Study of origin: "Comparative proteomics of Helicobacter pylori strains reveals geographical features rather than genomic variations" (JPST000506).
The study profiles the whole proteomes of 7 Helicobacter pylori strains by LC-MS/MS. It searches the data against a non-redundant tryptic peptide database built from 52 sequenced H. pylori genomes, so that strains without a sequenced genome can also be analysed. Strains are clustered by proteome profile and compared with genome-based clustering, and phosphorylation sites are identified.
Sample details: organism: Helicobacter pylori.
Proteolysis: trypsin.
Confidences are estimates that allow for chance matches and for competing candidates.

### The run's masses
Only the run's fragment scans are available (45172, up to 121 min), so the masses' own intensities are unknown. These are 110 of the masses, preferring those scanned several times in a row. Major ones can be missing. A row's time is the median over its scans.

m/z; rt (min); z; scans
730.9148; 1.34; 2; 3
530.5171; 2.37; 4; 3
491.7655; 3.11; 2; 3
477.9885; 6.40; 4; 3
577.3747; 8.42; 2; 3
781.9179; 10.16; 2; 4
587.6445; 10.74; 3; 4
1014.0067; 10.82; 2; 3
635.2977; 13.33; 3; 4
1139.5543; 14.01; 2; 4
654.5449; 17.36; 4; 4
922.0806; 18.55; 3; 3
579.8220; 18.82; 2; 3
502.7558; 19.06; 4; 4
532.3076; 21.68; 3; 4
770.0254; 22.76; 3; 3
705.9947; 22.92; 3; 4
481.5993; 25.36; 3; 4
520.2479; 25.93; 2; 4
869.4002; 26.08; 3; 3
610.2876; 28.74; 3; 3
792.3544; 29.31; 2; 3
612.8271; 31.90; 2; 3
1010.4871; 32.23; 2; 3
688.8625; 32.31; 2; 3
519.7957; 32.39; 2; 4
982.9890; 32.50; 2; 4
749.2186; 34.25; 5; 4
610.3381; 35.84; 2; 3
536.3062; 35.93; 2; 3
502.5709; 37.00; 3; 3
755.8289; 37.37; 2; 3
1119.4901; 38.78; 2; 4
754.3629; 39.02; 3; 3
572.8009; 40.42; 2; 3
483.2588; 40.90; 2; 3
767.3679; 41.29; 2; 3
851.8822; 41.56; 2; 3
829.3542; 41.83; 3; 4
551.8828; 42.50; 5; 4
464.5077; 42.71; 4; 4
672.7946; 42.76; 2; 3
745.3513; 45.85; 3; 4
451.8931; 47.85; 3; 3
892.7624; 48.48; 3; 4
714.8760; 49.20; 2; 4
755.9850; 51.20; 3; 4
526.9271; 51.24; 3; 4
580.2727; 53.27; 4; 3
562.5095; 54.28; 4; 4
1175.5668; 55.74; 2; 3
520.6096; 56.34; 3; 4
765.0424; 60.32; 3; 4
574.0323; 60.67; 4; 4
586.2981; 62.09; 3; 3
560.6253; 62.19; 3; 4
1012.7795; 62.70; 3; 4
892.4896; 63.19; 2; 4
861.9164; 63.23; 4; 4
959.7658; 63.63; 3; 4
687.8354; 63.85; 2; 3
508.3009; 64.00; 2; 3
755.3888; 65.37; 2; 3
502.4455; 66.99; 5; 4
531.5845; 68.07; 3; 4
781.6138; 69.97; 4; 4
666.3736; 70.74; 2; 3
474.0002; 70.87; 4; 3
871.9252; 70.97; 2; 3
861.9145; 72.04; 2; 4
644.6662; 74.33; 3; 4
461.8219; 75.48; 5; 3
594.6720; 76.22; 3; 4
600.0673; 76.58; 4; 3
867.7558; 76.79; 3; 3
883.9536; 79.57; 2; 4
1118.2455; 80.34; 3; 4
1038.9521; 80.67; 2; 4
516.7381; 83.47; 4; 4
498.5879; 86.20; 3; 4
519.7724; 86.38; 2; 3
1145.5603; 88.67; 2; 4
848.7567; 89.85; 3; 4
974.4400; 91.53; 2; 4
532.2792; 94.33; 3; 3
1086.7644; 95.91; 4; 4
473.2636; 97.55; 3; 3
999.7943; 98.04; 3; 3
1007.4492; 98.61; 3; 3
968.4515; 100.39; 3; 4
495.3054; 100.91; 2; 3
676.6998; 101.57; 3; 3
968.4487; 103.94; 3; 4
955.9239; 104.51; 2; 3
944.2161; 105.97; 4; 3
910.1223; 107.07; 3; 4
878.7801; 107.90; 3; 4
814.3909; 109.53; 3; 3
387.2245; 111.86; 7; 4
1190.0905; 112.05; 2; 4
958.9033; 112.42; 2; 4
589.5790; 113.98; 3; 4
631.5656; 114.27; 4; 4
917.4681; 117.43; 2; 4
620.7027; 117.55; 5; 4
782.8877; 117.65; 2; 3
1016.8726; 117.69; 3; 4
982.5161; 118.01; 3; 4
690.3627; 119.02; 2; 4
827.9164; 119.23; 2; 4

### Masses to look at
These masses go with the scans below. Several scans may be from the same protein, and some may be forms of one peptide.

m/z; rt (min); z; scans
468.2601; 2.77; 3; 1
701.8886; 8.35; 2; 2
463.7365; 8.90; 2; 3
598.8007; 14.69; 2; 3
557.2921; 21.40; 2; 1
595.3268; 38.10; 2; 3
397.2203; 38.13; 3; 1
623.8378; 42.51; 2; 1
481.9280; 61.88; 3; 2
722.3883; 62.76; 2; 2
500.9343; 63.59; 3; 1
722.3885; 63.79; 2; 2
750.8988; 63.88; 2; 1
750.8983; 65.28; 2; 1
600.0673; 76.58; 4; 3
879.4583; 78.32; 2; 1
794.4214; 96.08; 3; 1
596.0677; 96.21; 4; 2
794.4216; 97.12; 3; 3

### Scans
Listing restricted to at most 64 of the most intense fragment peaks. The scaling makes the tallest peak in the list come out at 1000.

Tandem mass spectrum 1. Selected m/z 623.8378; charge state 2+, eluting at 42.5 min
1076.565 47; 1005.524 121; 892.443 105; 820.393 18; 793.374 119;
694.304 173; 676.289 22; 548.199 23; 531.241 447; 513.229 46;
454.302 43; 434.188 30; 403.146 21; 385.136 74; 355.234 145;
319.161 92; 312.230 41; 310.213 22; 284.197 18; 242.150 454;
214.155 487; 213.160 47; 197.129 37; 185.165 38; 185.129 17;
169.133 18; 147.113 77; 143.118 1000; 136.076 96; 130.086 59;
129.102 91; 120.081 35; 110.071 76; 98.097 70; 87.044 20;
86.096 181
Interpreted peaks: y1 = 147.113, y3 = 319.161, y4 = 434.188, y5 = 531.241, y6 = 694.304, y7 = 793.374, y8 = 892.443, y9 = 1005.524, y10 = 1076.565, b2 = 242.150, b3 = 355.234, b4 = 454.302, y1-H2O = 129.102, y1-NH3 = 130.086, y5-H2O = 513.229, y6-H2O = 676.289, a1 = 143.118, a2 = 214.155, AL internal = 185.129, LV-CO internal = 185.165, LV internal = 213.160, ALV internal = 284.197, LVV internal = 312.230, PDGD internal = 385.136, Imm-L/I = 86.096, Imm-Y = 136.076
Top hit: [Carbamidomethyl]-IALVVYPDGDK (85%)

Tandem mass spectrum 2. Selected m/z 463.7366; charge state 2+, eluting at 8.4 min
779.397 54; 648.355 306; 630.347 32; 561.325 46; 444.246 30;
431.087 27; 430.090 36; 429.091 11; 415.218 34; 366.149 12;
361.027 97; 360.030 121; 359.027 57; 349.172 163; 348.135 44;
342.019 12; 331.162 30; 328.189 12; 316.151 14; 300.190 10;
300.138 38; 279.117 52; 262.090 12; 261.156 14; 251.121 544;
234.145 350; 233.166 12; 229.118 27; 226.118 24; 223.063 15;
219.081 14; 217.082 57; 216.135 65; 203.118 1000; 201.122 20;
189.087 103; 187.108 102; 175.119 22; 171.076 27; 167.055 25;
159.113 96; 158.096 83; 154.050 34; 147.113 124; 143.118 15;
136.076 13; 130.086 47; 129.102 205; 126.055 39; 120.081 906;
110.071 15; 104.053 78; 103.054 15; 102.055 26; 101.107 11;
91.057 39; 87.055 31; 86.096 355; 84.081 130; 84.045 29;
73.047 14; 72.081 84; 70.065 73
Interpreted peaks: y1 = 147.113, y2 = 234.145, y3 = 349.172, y5 = 561.325, y6 = 648.355, y7 = 779.397, b2 = 279.117, b3 = 366.149, y1-H2O = 129.102, y1-NH3 = 130.086, y2-H2O = 216.135, y3-H2O = 331.162, y4-H2O = 444.246, y6-H2O = 630.347, b3-H2O = 348.135, a2 = 251.121, SV-CO internal = 159.113, SV internal = 187.108, LD-CO internal = 201.122, MS internal = 219.081, LD internal = 229.118, SVL internal = 300.190, LDS internal = 316.151, VLD internal = 328.189, SVLD internal = 415.218, Imm-V = 72.081, Imm-K-NH3 = 84.081, Imm-L/I = 86.096, Imm-K = 101.107, Imm-M = 104.053, Imm-F = 120.081
Top hit: FMSVLDSK (99%)

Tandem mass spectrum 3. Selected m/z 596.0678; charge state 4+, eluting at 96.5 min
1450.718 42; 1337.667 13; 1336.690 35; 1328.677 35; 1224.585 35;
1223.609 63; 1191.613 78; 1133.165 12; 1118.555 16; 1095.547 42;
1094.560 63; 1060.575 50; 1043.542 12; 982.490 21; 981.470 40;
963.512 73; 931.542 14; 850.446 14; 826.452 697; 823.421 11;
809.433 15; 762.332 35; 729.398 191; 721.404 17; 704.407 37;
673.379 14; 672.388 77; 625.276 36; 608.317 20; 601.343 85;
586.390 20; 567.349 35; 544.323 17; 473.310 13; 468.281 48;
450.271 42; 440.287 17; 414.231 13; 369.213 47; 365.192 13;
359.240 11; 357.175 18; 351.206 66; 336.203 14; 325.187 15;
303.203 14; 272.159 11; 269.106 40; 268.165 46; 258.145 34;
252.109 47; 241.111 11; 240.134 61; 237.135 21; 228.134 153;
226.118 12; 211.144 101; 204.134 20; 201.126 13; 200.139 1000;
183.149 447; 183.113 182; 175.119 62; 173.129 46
Interpreted peaks: y1 = 175.119, y3 = 359.240, y5 = 544.323, y6 = 601.343, y7 = 672.388, y8 = 729.398, y9 = 826.452, y10 = 963.512, y11 = 1094.560, y12 = 1223.609, y13 = 1336.690, y14 = 1450.718, b2 = 228.134, b3 = 325.187, b9 = 931.542, y9-NH3 = 809.433, b22-NH3²⁺ = 1095.547, a2 = 200.139, TV-CO internal = 173.129, TV-H2O internal = 183.113, IP-CO internal = 183.149, TV internal = 201.126, IP internal = 211.144, PGA internal = 226.118, VH internal = 237.135, GTV-H2O internal = 240.134, MH-CO internal = 241.111, HN internal = 252.109, GTV internal = 258.145, PIG internal = 268.165, MH internal = 269.106, IGT internal = 272.159, VVH internal = 336.203, NIE internal = 357.175, HNI internal = 365.192, PIGT internal = 369.213, PIGTV internal = 468.281, PIGTVV internal = 567.349
Top hit: NIPIGTVVHNIEMHPGAGGQLAR (99%)

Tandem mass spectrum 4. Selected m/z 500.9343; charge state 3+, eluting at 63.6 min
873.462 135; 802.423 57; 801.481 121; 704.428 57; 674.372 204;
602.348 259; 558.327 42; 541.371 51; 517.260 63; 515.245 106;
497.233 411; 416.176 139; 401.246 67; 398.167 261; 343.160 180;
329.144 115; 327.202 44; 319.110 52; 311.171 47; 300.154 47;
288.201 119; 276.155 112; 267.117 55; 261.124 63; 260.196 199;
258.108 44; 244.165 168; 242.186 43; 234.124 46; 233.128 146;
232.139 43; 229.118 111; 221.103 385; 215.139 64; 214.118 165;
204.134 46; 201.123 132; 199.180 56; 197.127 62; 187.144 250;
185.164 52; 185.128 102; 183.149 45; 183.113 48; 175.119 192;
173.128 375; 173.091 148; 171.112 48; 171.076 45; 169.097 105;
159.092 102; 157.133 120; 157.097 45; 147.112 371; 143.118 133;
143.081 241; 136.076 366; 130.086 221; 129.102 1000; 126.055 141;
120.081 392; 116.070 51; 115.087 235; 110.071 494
Interpreted peaks: y1 = 147.112, y2 = 260.196, y6 = 602.348, y8 = 802.423, y9 = 873.462, b1 = 157.097, b2 = 214.118, b3 = 329.144, b4 = 416.176, b5 = 515.245, y1-NH3 = 130.086, y2-H2O = 242.186, b4-H2O = 398.167, b5-H2O = 497.233, a1 = 129.102, AEG internal = 258.108, GGLD internal = 343.160
Top hit: [Carbamidomethyl]-VGDSVIAAEGGLDIK (90%)

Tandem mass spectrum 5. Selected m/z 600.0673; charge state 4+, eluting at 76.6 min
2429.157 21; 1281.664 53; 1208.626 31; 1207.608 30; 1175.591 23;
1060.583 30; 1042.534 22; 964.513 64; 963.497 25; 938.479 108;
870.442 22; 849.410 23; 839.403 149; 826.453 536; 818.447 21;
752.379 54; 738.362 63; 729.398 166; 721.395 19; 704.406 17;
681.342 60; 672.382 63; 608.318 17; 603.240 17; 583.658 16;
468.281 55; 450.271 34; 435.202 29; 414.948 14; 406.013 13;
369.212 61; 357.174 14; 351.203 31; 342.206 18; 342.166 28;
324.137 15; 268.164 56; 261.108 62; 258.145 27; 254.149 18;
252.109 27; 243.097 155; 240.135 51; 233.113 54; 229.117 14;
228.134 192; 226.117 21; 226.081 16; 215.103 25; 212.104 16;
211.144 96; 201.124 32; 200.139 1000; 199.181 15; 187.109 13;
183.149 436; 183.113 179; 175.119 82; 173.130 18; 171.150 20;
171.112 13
Compared with scan 3, the neutral mass is about 16.00 Da heavier. Shared peaks include that scan's b2, y1, y7, y8 and y9.
Interpreted peaks: y1 = 175.119, y7 = 672.382, y8 = 729.398, y9 = 826.453, b2 = 228.134, y12-CH4SO = 1175.591, a2 = 200.139, IG internal = 171.112, TV-CO internal = 173.130, TV-H2O internal = 183.113, IP-CO internal = 183.149, TV internal = 201.124, IP internal = 211.144, PGA internal = 226.117, GTV-H2O internal = 240.135, HN internal = 252.109, GTV internal = 258.145, PIG internal = 268.164, NIE internal = 357.174, PIGT internal = 369.212, PIGTV internal = 468.281
Top hit: NIPIGTVVHNIEM[Oxidation]HPGAGGQLAR (90%)

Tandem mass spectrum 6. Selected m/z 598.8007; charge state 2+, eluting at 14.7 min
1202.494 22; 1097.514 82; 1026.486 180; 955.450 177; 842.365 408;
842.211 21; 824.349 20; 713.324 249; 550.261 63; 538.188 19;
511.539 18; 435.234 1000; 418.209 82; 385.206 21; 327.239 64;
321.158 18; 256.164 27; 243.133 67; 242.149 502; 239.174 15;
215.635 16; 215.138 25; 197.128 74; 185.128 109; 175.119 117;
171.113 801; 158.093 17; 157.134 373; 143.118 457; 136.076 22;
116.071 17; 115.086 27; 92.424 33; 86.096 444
Interpreted peaks: y1 = 175.119, y3 = 435.234, y4 = 550.261, y5 = 713.324, y6 = 842.365, y7 = 955.450, y8 = 1026.486, y9 = 1097.514, b2 = 171.113, b3 = 242.149, y1-NH3 = 158.093, y2-NH3 = 321.158, y3-NH3 = 418.209, y6-H2O = 824.349, a2 = 143.118, AI-CO internal = 157.134, AI internal = 185.128, IE-CO internal = 215.138, IE internal = 243.133, AAI internal = 256.164, AAIE internal = 385.206, Imm-L/I = 86.096, Imm-Y = 136.076
Top hit: VAAIEYDPYR (99%)

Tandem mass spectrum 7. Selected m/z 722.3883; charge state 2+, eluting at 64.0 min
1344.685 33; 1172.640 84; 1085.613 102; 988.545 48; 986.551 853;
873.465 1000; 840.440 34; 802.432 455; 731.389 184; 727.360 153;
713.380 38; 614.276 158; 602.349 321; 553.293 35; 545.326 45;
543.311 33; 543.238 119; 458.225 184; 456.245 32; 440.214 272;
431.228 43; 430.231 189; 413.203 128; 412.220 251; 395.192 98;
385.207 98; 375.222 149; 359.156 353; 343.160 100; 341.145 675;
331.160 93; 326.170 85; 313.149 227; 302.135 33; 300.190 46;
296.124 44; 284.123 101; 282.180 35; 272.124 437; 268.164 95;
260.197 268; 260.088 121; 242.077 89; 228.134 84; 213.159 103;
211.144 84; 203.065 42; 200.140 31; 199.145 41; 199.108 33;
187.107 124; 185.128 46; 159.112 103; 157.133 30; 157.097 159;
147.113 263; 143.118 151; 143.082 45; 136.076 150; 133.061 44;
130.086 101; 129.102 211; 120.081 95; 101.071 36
Compared with scan 4, the neutral mass is about 57.02 Da lighter. Recurring here: that scan's y1, y2, y6, y8 and y9. Moved by the same mass: scan 4's b2 to 157.097, b3 to 272.124, b4 to 359.156, b5 to 458.225.
Interpreted peaks: y1 = 147.113, y2 = 260.197, y3 = 375.222, y5 = 545.326, y6 = 602.349, y7 = 731.389, y8 = 802.432, y9 = 873.465, y10 = 986.551, y11 = 1085.613, y11²⁺ = 543.311, y12 = 1172.640, y14 = 1344.685, b2 = 157.097, b3 = 272.124, b4 = 359.156, b5 = 458.225, b8 = 713.380, y1-NH3 = 130.086, b4-H2O = 341.145, b5-H2O = 440.214, b6-H2O = 553.293, a2 = 129.102, a4 = 331.160, a5 = 430.231, AA internal = 143.082, IA-CO internal = 157.133, SV-CO internal = 159.112, IA internal = 185.128, SV internal = 187.107, DS internal = 203.065, VI internal = 213.159, GGL internal = 228.134, GDS-H2O internal = 242.077, GDS internal = 260.088, SVI-H2O internal = 282.180, DSV-H2O internal = 284.123, SVI internal = 300.190, DSV internal = 302.135, GGLD internal = 343.160, IAAE internal = 385.207
Top hit: VGDSVIAAEGGLDIK (99%)

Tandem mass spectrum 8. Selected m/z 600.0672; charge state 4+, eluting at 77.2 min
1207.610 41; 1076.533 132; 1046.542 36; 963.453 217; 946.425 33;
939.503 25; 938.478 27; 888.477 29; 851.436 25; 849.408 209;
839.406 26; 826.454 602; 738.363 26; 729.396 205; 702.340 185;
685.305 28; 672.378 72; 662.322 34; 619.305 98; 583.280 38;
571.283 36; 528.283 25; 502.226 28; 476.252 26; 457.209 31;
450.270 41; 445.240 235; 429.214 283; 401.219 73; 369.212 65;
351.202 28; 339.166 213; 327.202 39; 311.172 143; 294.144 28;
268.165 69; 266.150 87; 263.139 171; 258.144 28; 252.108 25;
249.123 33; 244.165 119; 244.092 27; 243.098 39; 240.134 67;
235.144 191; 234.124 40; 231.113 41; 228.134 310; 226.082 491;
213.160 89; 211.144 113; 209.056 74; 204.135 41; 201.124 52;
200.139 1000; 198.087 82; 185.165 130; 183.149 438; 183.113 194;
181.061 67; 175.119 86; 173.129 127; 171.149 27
Same precursor as scan 5. The peaks in common include scan 5's b2, y1, y7, y8 and y9.
Interpreted peaks: y1 = 175.119, y7 = 672.378, y8 = 729.396, y9 = 826.454, b2 = 228.134, y11-CH4SO = 1046.542, a2 = 200.139, GTV-H2O internal = 240.134, GTV internal = 258.144, PIG internal = 268.165, PIGT internal = 369.212
Top hit: NIPIGTVVHNIEM[Oxidation]HPGAGGQLAR (90%)

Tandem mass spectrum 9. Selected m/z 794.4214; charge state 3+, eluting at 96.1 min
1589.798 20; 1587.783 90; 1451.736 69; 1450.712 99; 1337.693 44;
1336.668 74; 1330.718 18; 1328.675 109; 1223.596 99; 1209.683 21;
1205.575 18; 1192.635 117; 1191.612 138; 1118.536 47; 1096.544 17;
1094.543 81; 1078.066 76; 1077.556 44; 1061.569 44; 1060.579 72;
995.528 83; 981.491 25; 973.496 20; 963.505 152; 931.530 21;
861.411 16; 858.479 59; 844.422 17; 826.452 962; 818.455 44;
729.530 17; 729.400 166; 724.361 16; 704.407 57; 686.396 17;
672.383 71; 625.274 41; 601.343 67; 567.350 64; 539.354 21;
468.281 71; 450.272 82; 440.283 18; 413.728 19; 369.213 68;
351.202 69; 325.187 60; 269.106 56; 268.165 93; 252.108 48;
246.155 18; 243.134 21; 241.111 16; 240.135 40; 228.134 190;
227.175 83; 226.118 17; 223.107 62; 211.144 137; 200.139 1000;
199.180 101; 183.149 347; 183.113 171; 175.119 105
Same neutral mass as scan 3, at another charge and at about the same time. The peaks in common include scan 3's y7, y8, y9, y10, y11, y12, y13 and y14.
Interpreted peaks: y1 = 175.119, y2 = 246.155, y6 = 601.343, y7 = 672.383, y8 = 729.400, y9 = 826.452, y9²⁺ = 413.728, y10 = 963.505, y11 = 1094.543, y12 = 1223.596, y13 = 1336.668, y14 = 1450.712, y15 = 1587.783, y21²⁺ = 1077.556, b2 = 228.134, b3 = 325.187, b9 = 931.530, y12-H2O = 1205.575, a2 = 200.139, IP-CO internal = 183.149, IP internal = 211.144, PGA internal = 226.118, MH-CO internal = 241.111, IE internal = 243.134, HN internal = 252.108, PIG internal = 268.165, MH internal = 269.106, PIGT internal = 369.213, PIGTV internal = 468.281, PIGTVV internal = 567.350, y21²⁺ iso1 = 1078.066
Top hit: NIPIGTVVHNIEMHPGAGGQLAR (99%)

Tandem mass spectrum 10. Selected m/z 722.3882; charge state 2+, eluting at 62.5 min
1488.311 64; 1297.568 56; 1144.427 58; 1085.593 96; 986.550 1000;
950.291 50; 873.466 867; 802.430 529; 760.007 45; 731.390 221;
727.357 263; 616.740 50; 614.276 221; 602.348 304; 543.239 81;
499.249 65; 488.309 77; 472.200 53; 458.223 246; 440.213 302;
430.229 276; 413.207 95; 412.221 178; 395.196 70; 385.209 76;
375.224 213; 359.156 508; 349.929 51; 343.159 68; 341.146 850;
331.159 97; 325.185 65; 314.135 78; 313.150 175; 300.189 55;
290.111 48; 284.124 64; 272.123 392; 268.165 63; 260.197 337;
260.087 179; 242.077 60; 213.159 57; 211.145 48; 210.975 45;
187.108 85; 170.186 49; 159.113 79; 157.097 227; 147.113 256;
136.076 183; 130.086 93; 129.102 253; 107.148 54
The same precursor as scan 7, but 2 min earlier. Shared peaks include scan 7's y1, y2, y3, y6, y7, y8, y9 and y10.
Interpreted peaks: y1 = 147.113, y2 = 260.197, y3 = 375.224, y4 = 488.309, y6 = 602.348, y7 = 731.390, y8 = 802.430, y9 = 873.466, y10 = 986.550, b2 = 157.097, b3 = 272.123, b4 = 359.156, b5 = 458.223, y1-NH3 = 130.086, b4-H2O = 341.146, b5-H2O = 440.213, a2 = 129.102, a4 = 331.159, a5 = 430.229, SV-CO internal = 159.113, SV internal = 187.108, VI internal = 213.159, GDS-H2O internal = 242.077, GDS internal = 260.087, SVI internal = 300.189, GGLD internal = 343.159, IAAE internal = 385.209
Top hit: VGDSVIAAEGGLDIK (99%)

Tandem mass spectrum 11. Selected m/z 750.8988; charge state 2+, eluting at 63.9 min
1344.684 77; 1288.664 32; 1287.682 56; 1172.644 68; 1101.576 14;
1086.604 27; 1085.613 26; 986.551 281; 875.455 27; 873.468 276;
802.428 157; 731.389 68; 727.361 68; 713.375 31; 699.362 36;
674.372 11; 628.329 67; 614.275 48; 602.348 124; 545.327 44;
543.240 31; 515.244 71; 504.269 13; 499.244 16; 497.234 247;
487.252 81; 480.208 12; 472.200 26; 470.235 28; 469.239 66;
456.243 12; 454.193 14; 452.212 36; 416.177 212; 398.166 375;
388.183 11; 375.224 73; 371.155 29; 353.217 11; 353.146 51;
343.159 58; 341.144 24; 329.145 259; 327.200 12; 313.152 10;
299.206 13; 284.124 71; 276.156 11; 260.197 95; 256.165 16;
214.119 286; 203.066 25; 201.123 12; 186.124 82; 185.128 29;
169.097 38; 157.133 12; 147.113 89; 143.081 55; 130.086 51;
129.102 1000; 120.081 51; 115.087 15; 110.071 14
The same neutral mass as scan 4, in a different charge state and at about the same time. The peaks in common include that scan's b3, b4, b5, y1, y2, y6, y8 and y9.
Interpreted peaks: y1 = 147.113, y2 = 260.197, y3 = 375.224, y5 = 545.327, y6 = 602.348, y7 = 731.389, y8 = 802.428, y9 = 873.468, y10 = 986.551, y11 = 1085.613, y12 = 1172.644, y13 = 1287.682, y14 = 1344.684, b2 = 214.119, b3 = 329.145, b4 = 416.177, b5 = 515.244, b6 = 628.329, b7 = 699.362, y1-NH3 = 130.086, y7-H2O = 713.375, b4-H2O = 398.166, b5-H2O = 497.234, a1 = 129.102, a2 = 186.124, a4 = 388.183, a5 = 487.252, AA-CO internal = 115.087, AA internal = 143.081, IA-CO internal = 157.133, IA internal = 185.128, DS internal = 203.066, IAA internal = 256.165, GGLD internal = 343.159
Top hit: [Carbamidomethyl]-VGDSVIAAEGGLDIK (90%)

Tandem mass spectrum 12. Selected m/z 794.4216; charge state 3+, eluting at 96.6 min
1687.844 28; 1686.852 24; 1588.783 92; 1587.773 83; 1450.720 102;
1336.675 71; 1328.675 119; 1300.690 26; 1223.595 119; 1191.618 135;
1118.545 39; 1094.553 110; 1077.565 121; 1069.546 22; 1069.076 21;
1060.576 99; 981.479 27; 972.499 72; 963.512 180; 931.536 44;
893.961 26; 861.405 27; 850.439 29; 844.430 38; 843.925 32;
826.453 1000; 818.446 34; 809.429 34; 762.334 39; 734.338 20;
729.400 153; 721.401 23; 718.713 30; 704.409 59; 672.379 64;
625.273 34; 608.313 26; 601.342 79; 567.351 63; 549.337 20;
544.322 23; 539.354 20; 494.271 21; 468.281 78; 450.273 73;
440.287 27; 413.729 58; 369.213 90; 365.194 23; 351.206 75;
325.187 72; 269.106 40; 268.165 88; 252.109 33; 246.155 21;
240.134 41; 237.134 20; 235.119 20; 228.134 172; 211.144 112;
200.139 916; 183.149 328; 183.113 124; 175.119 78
Same precursor as scan 9. Shared peaks include that scan's y9²⁺, y10, y11, y12, y13, y14, y15 and y21²⁺.
Interpreted peaks: y1 = 175.119, y2 = 246.155, y5 = 544.322, y6 = 601.342, y7 = 672.379, y8 = 729.400, y9 = 826.453, y9²⁺ = 413.729, y10 = 963.512, y11 = 1094.553, y12 = 1223.595, y13 = 1336.675, y14 = 1450.720, y15 = 1587.773, y16 = 1686.852, y16²⁺ = 843.925, y19²⁺ = 972.499, y21²⁺ = 1077.565, y21³⁺ = 718.713, b2 = 228.134, b3 = 325.187, b9 = 931.536, y9-NH3 = 809.429, a2 = 200.139, IP-CO internal = 183.149, IP internal = 211.144, HP internal = 235.119, VH internal = 237.134, HN internal = 252.109, PIG internal = 268.165, MH internal = 269.106, HNI internal = 365.194, PIGT internal = 369.213, PIGTV internal = 468.281, PIGTVV internal = 567.351, y16²⁺ iso1 = 844.430, y15 iso1 = 1588.783, y16 iso1 = 1687.844
Top hit: NIPIGTVVHNIEMHPGAGGQLAR (99%)

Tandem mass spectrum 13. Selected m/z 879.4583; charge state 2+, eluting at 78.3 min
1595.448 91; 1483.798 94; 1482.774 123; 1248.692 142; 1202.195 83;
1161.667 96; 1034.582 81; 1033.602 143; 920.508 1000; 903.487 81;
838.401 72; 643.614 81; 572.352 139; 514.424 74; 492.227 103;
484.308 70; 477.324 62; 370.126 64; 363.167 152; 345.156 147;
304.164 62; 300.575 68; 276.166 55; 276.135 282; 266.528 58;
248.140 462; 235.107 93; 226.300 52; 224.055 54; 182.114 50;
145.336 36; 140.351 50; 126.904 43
Interpreted peaks: no assignments
Top hit: unknown

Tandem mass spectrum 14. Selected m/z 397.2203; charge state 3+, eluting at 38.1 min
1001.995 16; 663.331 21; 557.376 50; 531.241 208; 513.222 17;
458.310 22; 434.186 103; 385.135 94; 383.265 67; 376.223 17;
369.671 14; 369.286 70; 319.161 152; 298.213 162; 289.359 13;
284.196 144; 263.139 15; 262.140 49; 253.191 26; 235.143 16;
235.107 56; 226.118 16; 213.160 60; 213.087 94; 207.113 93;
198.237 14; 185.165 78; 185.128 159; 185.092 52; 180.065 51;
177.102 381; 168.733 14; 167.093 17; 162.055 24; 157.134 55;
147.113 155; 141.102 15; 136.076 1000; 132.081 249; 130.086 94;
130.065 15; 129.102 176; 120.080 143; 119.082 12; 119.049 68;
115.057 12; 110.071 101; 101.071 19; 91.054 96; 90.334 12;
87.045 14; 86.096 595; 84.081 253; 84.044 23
Against scan 1, the neutral mass is about 57.02 Da lighter. The peaks in common include that scan's y1, y3, y4 and y5. Moved by the same mass: scan 1's b2 to 185.128, b3 to 298.213.
Interpreted peaks: y1 = 147.113, y2 = 262.140, y3 = 319.161, y4 = 434.186, y5 = 531.241, b2 = 185.128, b3 = 298.213, y1-H2O = 129.102, y1-NH3 = 130.086, a2 = 157.134, PD-CO internal = 185.092, LV-CO internal = 185.165, PD internal = 213.087, LV internal = 213.160, VY-CO internal = 235.143, VY internal = 263.139, ALV internal = 284.196, ALVV internal = 383.265, PDGD internal = 385.135, Imm-K-NH3 = 84.081, Imm-L/I = 86.096, Imm-Y = 136.076
Top hit: IALVVYPDGDK (99%)

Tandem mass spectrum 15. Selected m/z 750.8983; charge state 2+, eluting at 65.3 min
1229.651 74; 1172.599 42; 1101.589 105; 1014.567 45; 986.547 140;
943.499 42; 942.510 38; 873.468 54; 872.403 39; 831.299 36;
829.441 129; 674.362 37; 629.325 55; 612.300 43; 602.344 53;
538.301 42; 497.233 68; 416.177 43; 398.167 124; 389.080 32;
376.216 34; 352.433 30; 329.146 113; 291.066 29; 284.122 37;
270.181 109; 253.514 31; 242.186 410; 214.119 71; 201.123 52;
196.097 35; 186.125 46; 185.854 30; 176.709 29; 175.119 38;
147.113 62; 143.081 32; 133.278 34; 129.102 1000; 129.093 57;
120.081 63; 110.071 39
The same neutral mass as scan 4, in a different charge state, but 2 min later. The peaks in common include that scan's b2, b3, b4, y1, y6 and y9.
Interpreted peaks: y1 = 147.113, y6 = 602.344, y9 = 873.468, y10 = 986.547, b2 = 214.119, b3 = 329.146, b4 = 416.177, y2-H2O = 242.186, b4-H2O = 398.167, b5-H2O = 497.233, a1 = 129.102, a2 = 186.125, AA internal = 143.081
Top hit: [Carbamidomethyl]-VGDSVIAAEGGLDIK (70%)

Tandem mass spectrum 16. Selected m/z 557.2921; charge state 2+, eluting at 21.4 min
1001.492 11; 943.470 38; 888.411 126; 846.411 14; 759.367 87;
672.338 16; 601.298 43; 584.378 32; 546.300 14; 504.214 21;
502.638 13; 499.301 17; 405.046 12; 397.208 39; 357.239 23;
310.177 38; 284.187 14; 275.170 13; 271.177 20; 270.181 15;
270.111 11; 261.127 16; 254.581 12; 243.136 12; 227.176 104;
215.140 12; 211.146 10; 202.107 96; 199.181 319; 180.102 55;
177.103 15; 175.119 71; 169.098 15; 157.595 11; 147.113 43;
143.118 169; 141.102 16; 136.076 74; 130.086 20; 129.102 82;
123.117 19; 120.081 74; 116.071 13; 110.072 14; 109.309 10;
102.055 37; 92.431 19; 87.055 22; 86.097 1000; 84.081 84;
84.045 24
Interpreted peaks: no assignments
Top hit: unknown
Seems to contain ions of: LLESAGFSYK (2+, m/z 557.79): y1 = 147.113, b2 = 227.176, y2 = 310.177, y3 = 397.208, y5 = 601.298, y6 = 672.338, y7 = 759.367, y8 = 888.411, y9 = 1001.492

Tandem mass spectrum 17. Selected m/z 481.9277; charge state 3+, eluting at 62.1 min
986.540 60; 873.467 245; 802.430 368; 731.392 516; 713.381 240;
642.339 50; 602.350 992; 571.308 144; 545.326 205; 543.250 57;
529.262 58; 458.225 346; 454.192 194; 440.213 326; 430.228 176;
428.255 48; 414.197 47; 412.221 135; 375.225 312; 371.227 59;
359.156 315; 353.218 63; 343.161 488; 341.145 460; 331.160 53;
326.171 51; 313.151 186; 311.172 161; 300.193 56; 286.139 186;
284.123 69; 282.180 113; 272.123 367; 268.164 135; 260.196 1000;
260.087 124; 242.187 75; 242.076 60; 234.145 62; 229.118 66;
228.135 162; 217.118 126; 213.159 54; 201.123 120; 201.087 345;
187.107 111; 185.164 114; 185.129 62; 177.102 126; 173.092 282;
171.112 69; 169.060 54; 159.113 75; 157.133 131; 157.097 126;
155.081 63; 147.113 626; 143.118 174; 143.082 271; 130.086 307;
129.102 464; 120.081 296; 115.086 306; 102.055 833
Same neutral mass as scan 10, in a different charge state and at about the same time. Recurring here: that scan's y1, y2, y3, y6, y7, y8, y9 and y10.
Interpreted peaks: y1 = 147.113, y2 = 260.196, y3 = 375.225, y5 = 545.326, y6 = 602.350, y7 = 731.392, y8 = 802.430, y9 = 873.467, y10 = 986.540, b2 = 157.097, b3 = 272.123, b4 = 359.156, b5 = 458.225, b6 = 571.308, b7 = 642.339, b8 = 713.381, y1-NH3 = 130.086, y2-H2O = 242.187, b4-H2O = 341.145, b5-H2O = 440.213, a2 = 129.102, a4 = 331.160, a5 = 430.228, AA-CO internal = 115.086, AA internal = 143.082, GL-CO internal = 143.118, IA-CO internal = 157.133, SV-CO internal = 159.113, GL internal = 171.112, AE-CO internal = 173.092, IA internal = 185.129, VI-CO internal = 185.164, SV internal = 187.107, AE internal = 201.087, LD-CO internal = 201.123, VI internal = 213.159, GGL internal = 228.135, LD internal = 229.118, GDS-H2O internal = 242.076, GDS internal = 260.087, SVI-H2O internal = 282.180, GLD internal = 286.139, SVI internal = 300.193, GGLD internal = 343.161, SVIA internal = 371.227, Imm-E = 102.055
Top hit: VGDSVIAAEGGLDIK (99%)

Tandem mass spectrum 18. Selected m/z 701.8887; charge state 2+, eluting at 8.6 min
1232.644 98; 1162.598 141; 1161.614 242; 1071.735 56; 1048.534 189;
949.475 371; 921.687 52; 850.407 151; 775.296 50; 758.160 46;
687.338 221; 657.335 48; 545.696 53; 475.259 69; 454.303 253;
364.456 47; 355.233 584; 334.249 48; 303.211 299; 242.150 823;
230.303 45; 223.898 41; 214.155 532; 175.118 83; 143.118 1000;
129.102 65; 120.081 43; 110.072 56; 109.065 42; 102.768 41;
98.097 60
Relative to scan 1, the neutral mass is about 156.10 Da heavier. The peaks in common include scan 1's b2, b3 and b4. Moved by the same mass: that scan's y1 to 303.211 (y2 here), y3 to 475.259 (y4 here), y5 to 687.338 (y6 here), y6 to 850.407 (y7 here), y7 to 949.475 (y8 here).
Interpreted peaks: y1 = 175.118, y2 = 303.211, y4 = 475.259, y6 = 687.338, y7 = 850.407, y8 = 949.475, y9 = 1048.534, y10 = 1161.614, y11 = 1232.644, b2 = 242.150, b3 = 355.233, b4 = 454.303, a1 = 143.118, a2 = 214.155
Top hit: [Carbamidomethyl]-IALVVYPDGDKR (85%)

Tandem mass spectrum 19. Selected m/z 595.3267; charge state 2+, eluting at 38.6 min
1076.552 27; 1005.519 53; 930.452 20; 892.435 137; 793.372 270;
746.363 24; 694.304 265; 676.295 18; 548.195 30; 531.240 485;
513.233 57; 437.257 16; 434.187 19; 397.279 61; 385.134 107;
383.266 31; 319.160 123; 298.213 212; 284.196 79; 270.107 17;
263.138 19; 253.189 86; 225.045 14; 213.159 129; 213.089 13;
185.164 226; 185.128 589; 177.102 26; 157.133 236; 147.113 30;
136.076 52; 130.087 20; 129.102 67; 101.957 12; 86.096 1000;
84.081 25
The same neutral mass as scan 14, in a different charge state and at about the same time. Recurring here: that scan's b2, b3, y1, y3, y4 and y5.
Interpreted peaks: y1 = 147.113, y3 = 319.160, y4 = 434.187, y5 = 531.240, y6 = 694.304, y7 = 793.372, y8 = 892.435, y9 = 1005.519, y10 = 1076.552, b2 = 185.128, b3 = 298.213, b4 = 397.279, y1-H2O = 129.102, y1-NH3 = 130.087, y5-H2O = 513.233, y6-H2O = 676.295, a2 = 157.133, LV-CO internal = 185.164, PD internal = 213.089, LV internal = 213.159, VY internal = 263.138, PDG internal = 270.107, ALV internal = 284.196, ALVV internal = 383.266, PDGD internal = 385.134, Imm-K-NH3 = 84.081, Imm-L/I = 86.096, Imm-Y = 136.076
Top hit: IALVVYPDGDK (99%)

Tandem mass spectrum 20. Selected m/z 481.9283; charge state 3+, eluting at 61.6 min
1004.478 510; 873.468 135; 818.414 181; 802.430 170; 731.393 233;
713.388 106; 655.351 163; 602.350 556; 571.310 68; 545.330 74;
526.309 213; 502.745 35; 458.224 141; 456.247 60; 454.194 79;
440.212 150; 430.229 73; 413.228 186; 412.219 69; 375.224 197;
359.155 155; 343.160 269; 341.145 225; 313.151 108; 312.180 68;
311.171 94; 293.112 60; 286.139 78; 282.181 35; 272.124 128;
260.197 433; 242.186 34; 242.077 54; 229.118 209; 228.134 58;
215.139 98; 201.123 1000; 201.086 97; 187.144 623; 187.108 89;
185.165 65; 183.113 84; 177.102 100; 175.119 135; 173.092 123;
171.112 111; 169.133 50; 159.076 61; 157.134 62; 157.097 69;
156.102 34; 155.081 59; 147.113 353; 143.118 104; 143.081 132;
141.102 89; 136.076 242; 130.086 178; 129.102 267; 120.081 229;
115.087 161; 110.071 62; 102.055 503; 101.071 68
The same neutral mass as scan 7, at another charge, but 2 min earlier. Recurring here: that scan's y1, y2, y3, y5, y6, y7, y8 and y9.
Interpreted peaks: y1 = 147.113, y2 = 260.197, y3 = 375.224, y5 = 545.330, y6 = 602.350, y7 = 731.393, y8 = 802.430, y9 = 873.468, b2 = 157.097, b3 = 272.124, b4 = 359.155, b5 = 458.224, b6 = 571.310, b8 = 713.388, y1-NH3 = 130.086, y2-H2O = 242.186, b4-H2O = 341.145, b5-H2O = 440.212, a2 = 129.102, a5 = 430.229, GGL internal = 228.134, GLD internal = 286.139, GGLD internal = 343.160, Imm-E = 102.055
Top hit: VGDSVIAAEGGLDIK (99%)

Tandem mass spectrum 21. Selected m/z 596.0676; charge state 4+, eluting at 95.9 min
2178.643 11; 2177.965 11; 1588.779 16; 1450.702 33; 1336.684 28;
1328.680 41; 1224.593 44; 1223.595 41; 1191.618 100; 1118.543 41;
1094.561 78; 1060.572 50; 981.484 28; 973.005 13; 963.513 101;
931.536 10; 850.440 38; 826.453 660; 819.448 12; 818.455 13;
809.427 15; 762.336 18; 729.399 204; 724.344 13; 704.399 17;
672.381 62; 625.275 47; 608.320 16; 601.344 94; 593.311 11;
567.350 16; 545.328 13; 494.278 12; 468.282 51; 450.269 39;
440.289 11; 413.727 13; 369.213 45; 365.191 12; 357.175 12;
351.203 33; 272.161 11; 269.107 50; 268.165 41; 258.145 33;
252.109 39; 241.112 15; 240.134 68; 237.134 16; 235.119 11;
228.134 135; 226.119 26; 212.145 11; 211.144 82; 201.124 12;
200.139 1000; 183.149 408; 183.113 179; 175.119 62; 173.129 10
The same precursor as scan 3. Recurring here: scan 3's y7, y8, y9, y10, y11, y12, y13 and y14.
Interpreted peaks: y1 = 175.119, y6 = 601.344, y7 = 672.381, y8 = 729.399, y9 = 826.453, y9²⁺ = 413.727, y10 = 963.513, y11 = 1094.561, y12 = 1223.595, y13 = 1336.684, y14 = 1450.702, b2 = 228.134, b9 = 931.536, y9-NH3 = 809.427, a2 = 200.139, TV-CO internal = 173.129, TV-H2O internal = 183.113, IP-CO internal = 183.149, TV internal = 201.124, IP internal = 211.144, PGA internal = 226.119, HP internal = 235.119, VH internal = 237.134, GTV-H2O internal = 240.134, MH-CO internal = 241.112, HN internal = 252.109, GTV internal = 258.145, PIG internal = 268.165, MH internal = 269.107, IGT internal = 272.161, NIE internal = 357.175, HNI internal = 365.191, PIGT internal = 369.213, PIGTV internal = 468.282, PIGTVV internal = 567.350, y12 iso1 = 1224.593
Top hit: NIPIGTVVHNIEMHPGAGGQLAR (99%)

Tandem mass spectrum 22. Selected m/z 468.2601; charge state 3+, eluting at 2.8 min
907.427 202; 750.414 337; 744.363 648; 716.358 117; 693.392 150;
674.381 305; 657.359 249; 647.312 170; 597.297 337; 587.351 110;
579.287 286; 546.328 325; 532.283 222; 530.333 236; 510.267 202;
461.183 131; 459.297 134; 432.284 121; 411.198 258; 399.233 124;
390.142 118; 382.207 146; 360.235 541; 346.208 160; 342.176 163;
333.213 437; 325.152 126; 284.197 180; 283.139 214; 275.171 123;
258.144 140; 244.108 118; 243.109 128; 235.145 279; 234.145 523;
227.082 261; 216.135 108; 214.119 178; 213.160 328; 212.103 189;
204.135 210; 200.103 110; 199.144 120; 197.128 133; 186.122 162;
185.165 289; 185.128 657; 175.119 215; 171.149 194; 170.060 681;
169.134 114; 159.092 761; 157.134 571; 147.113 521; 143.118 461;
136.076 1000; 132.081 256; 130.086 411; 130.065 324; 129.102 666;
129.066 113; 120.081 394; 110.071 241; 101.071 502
Against scan 14, this peptide measures about 213.12 Da heavier. Shared peaks include scan 14's b2. Moved by the same mass: that scan's y1 to 360.235 (y2 here), y3 to 532.283 (y4 here), y4 to 647.312 (y5 here), y5 to 744.363 (y6 here).
Interpreted peaks: y1 = 175.119, y2 = 360.235, y4 = 532.283, y5 = 647.312, y6 = 744.363, y7 = 907.427, b2 = 185.128, a2 = 157.134, ALV internal = 284.197, Imm-Y = 136.076
Top hit: IALVVYPDGDK[Carbamidomethyl]R (75%)

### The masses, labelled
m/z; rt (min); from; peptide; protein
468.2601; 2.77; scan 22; IALVVYPDGDK[Carbamidomethyl]R (uncertain); rplB, if the peptide is right
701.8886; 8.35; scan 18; [Carbamidomethyl]-IALVVYPDGDKR; rplB
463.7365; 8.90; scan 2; FMSVLDSK; rplB
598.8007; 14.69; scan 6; VAAIEYDPYR; rplB
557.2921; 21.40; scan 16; unlabelled; -
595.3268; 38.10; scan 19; IALVVYPDGDK; rplB
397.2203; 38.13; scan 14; IALVVYPDGDK; rplB
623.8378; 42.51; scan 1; [Carbamidomethyl]-IALVVYPDGDK; rplB
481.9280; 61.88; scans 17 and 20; VGDSVIAAEGGLDIK; rplB
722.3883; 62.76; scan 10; VGDSVIAAEGGLDIK; rplB
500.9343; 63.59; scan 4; [Carbamidomethyl]-VGDSVIAAEGGLDIK; rplB
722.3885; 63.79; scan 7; VGDSVIAAEGGLDIK; rplB
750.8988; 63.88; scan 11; [Carbamidomethyl]-VGDSVIAAEGGLDIK; rplB
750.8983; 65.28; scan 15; [Carbamidomethyl]-VGDSVIAAEGGLDIK (uncertain); rplB, if the peptide is right
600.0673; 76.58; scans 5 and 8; NIPIGTVVHNIEM[Oxidation]HPGAGGQLAR; rplB
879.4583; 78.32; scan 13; unlabelled; -
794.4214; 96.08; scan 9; NIPIGTVVHNIEMHPGAGGQLAR; rplB
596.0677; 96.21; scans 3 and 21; NIPIGTVVHNIEMHPGAGGQLAR; rplB
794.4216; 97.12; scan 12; NIPIGTVVHNIEMHPGAGGQLAR; rplB

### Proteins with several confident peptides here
- Scans 1, 2, 3, 4, 5, 6, 7, 8, 9, 10, 11, 12, 14, 17, 18, 19, 20 and 21: 6 peptides of Large ribosomal subunit protein uL2 (rplB, P56030). These scans cover residues 15-22, 78-87, 91-102, 112-126 and 135-157 of its 276 residues. Scans 15 and 22 may belong here too.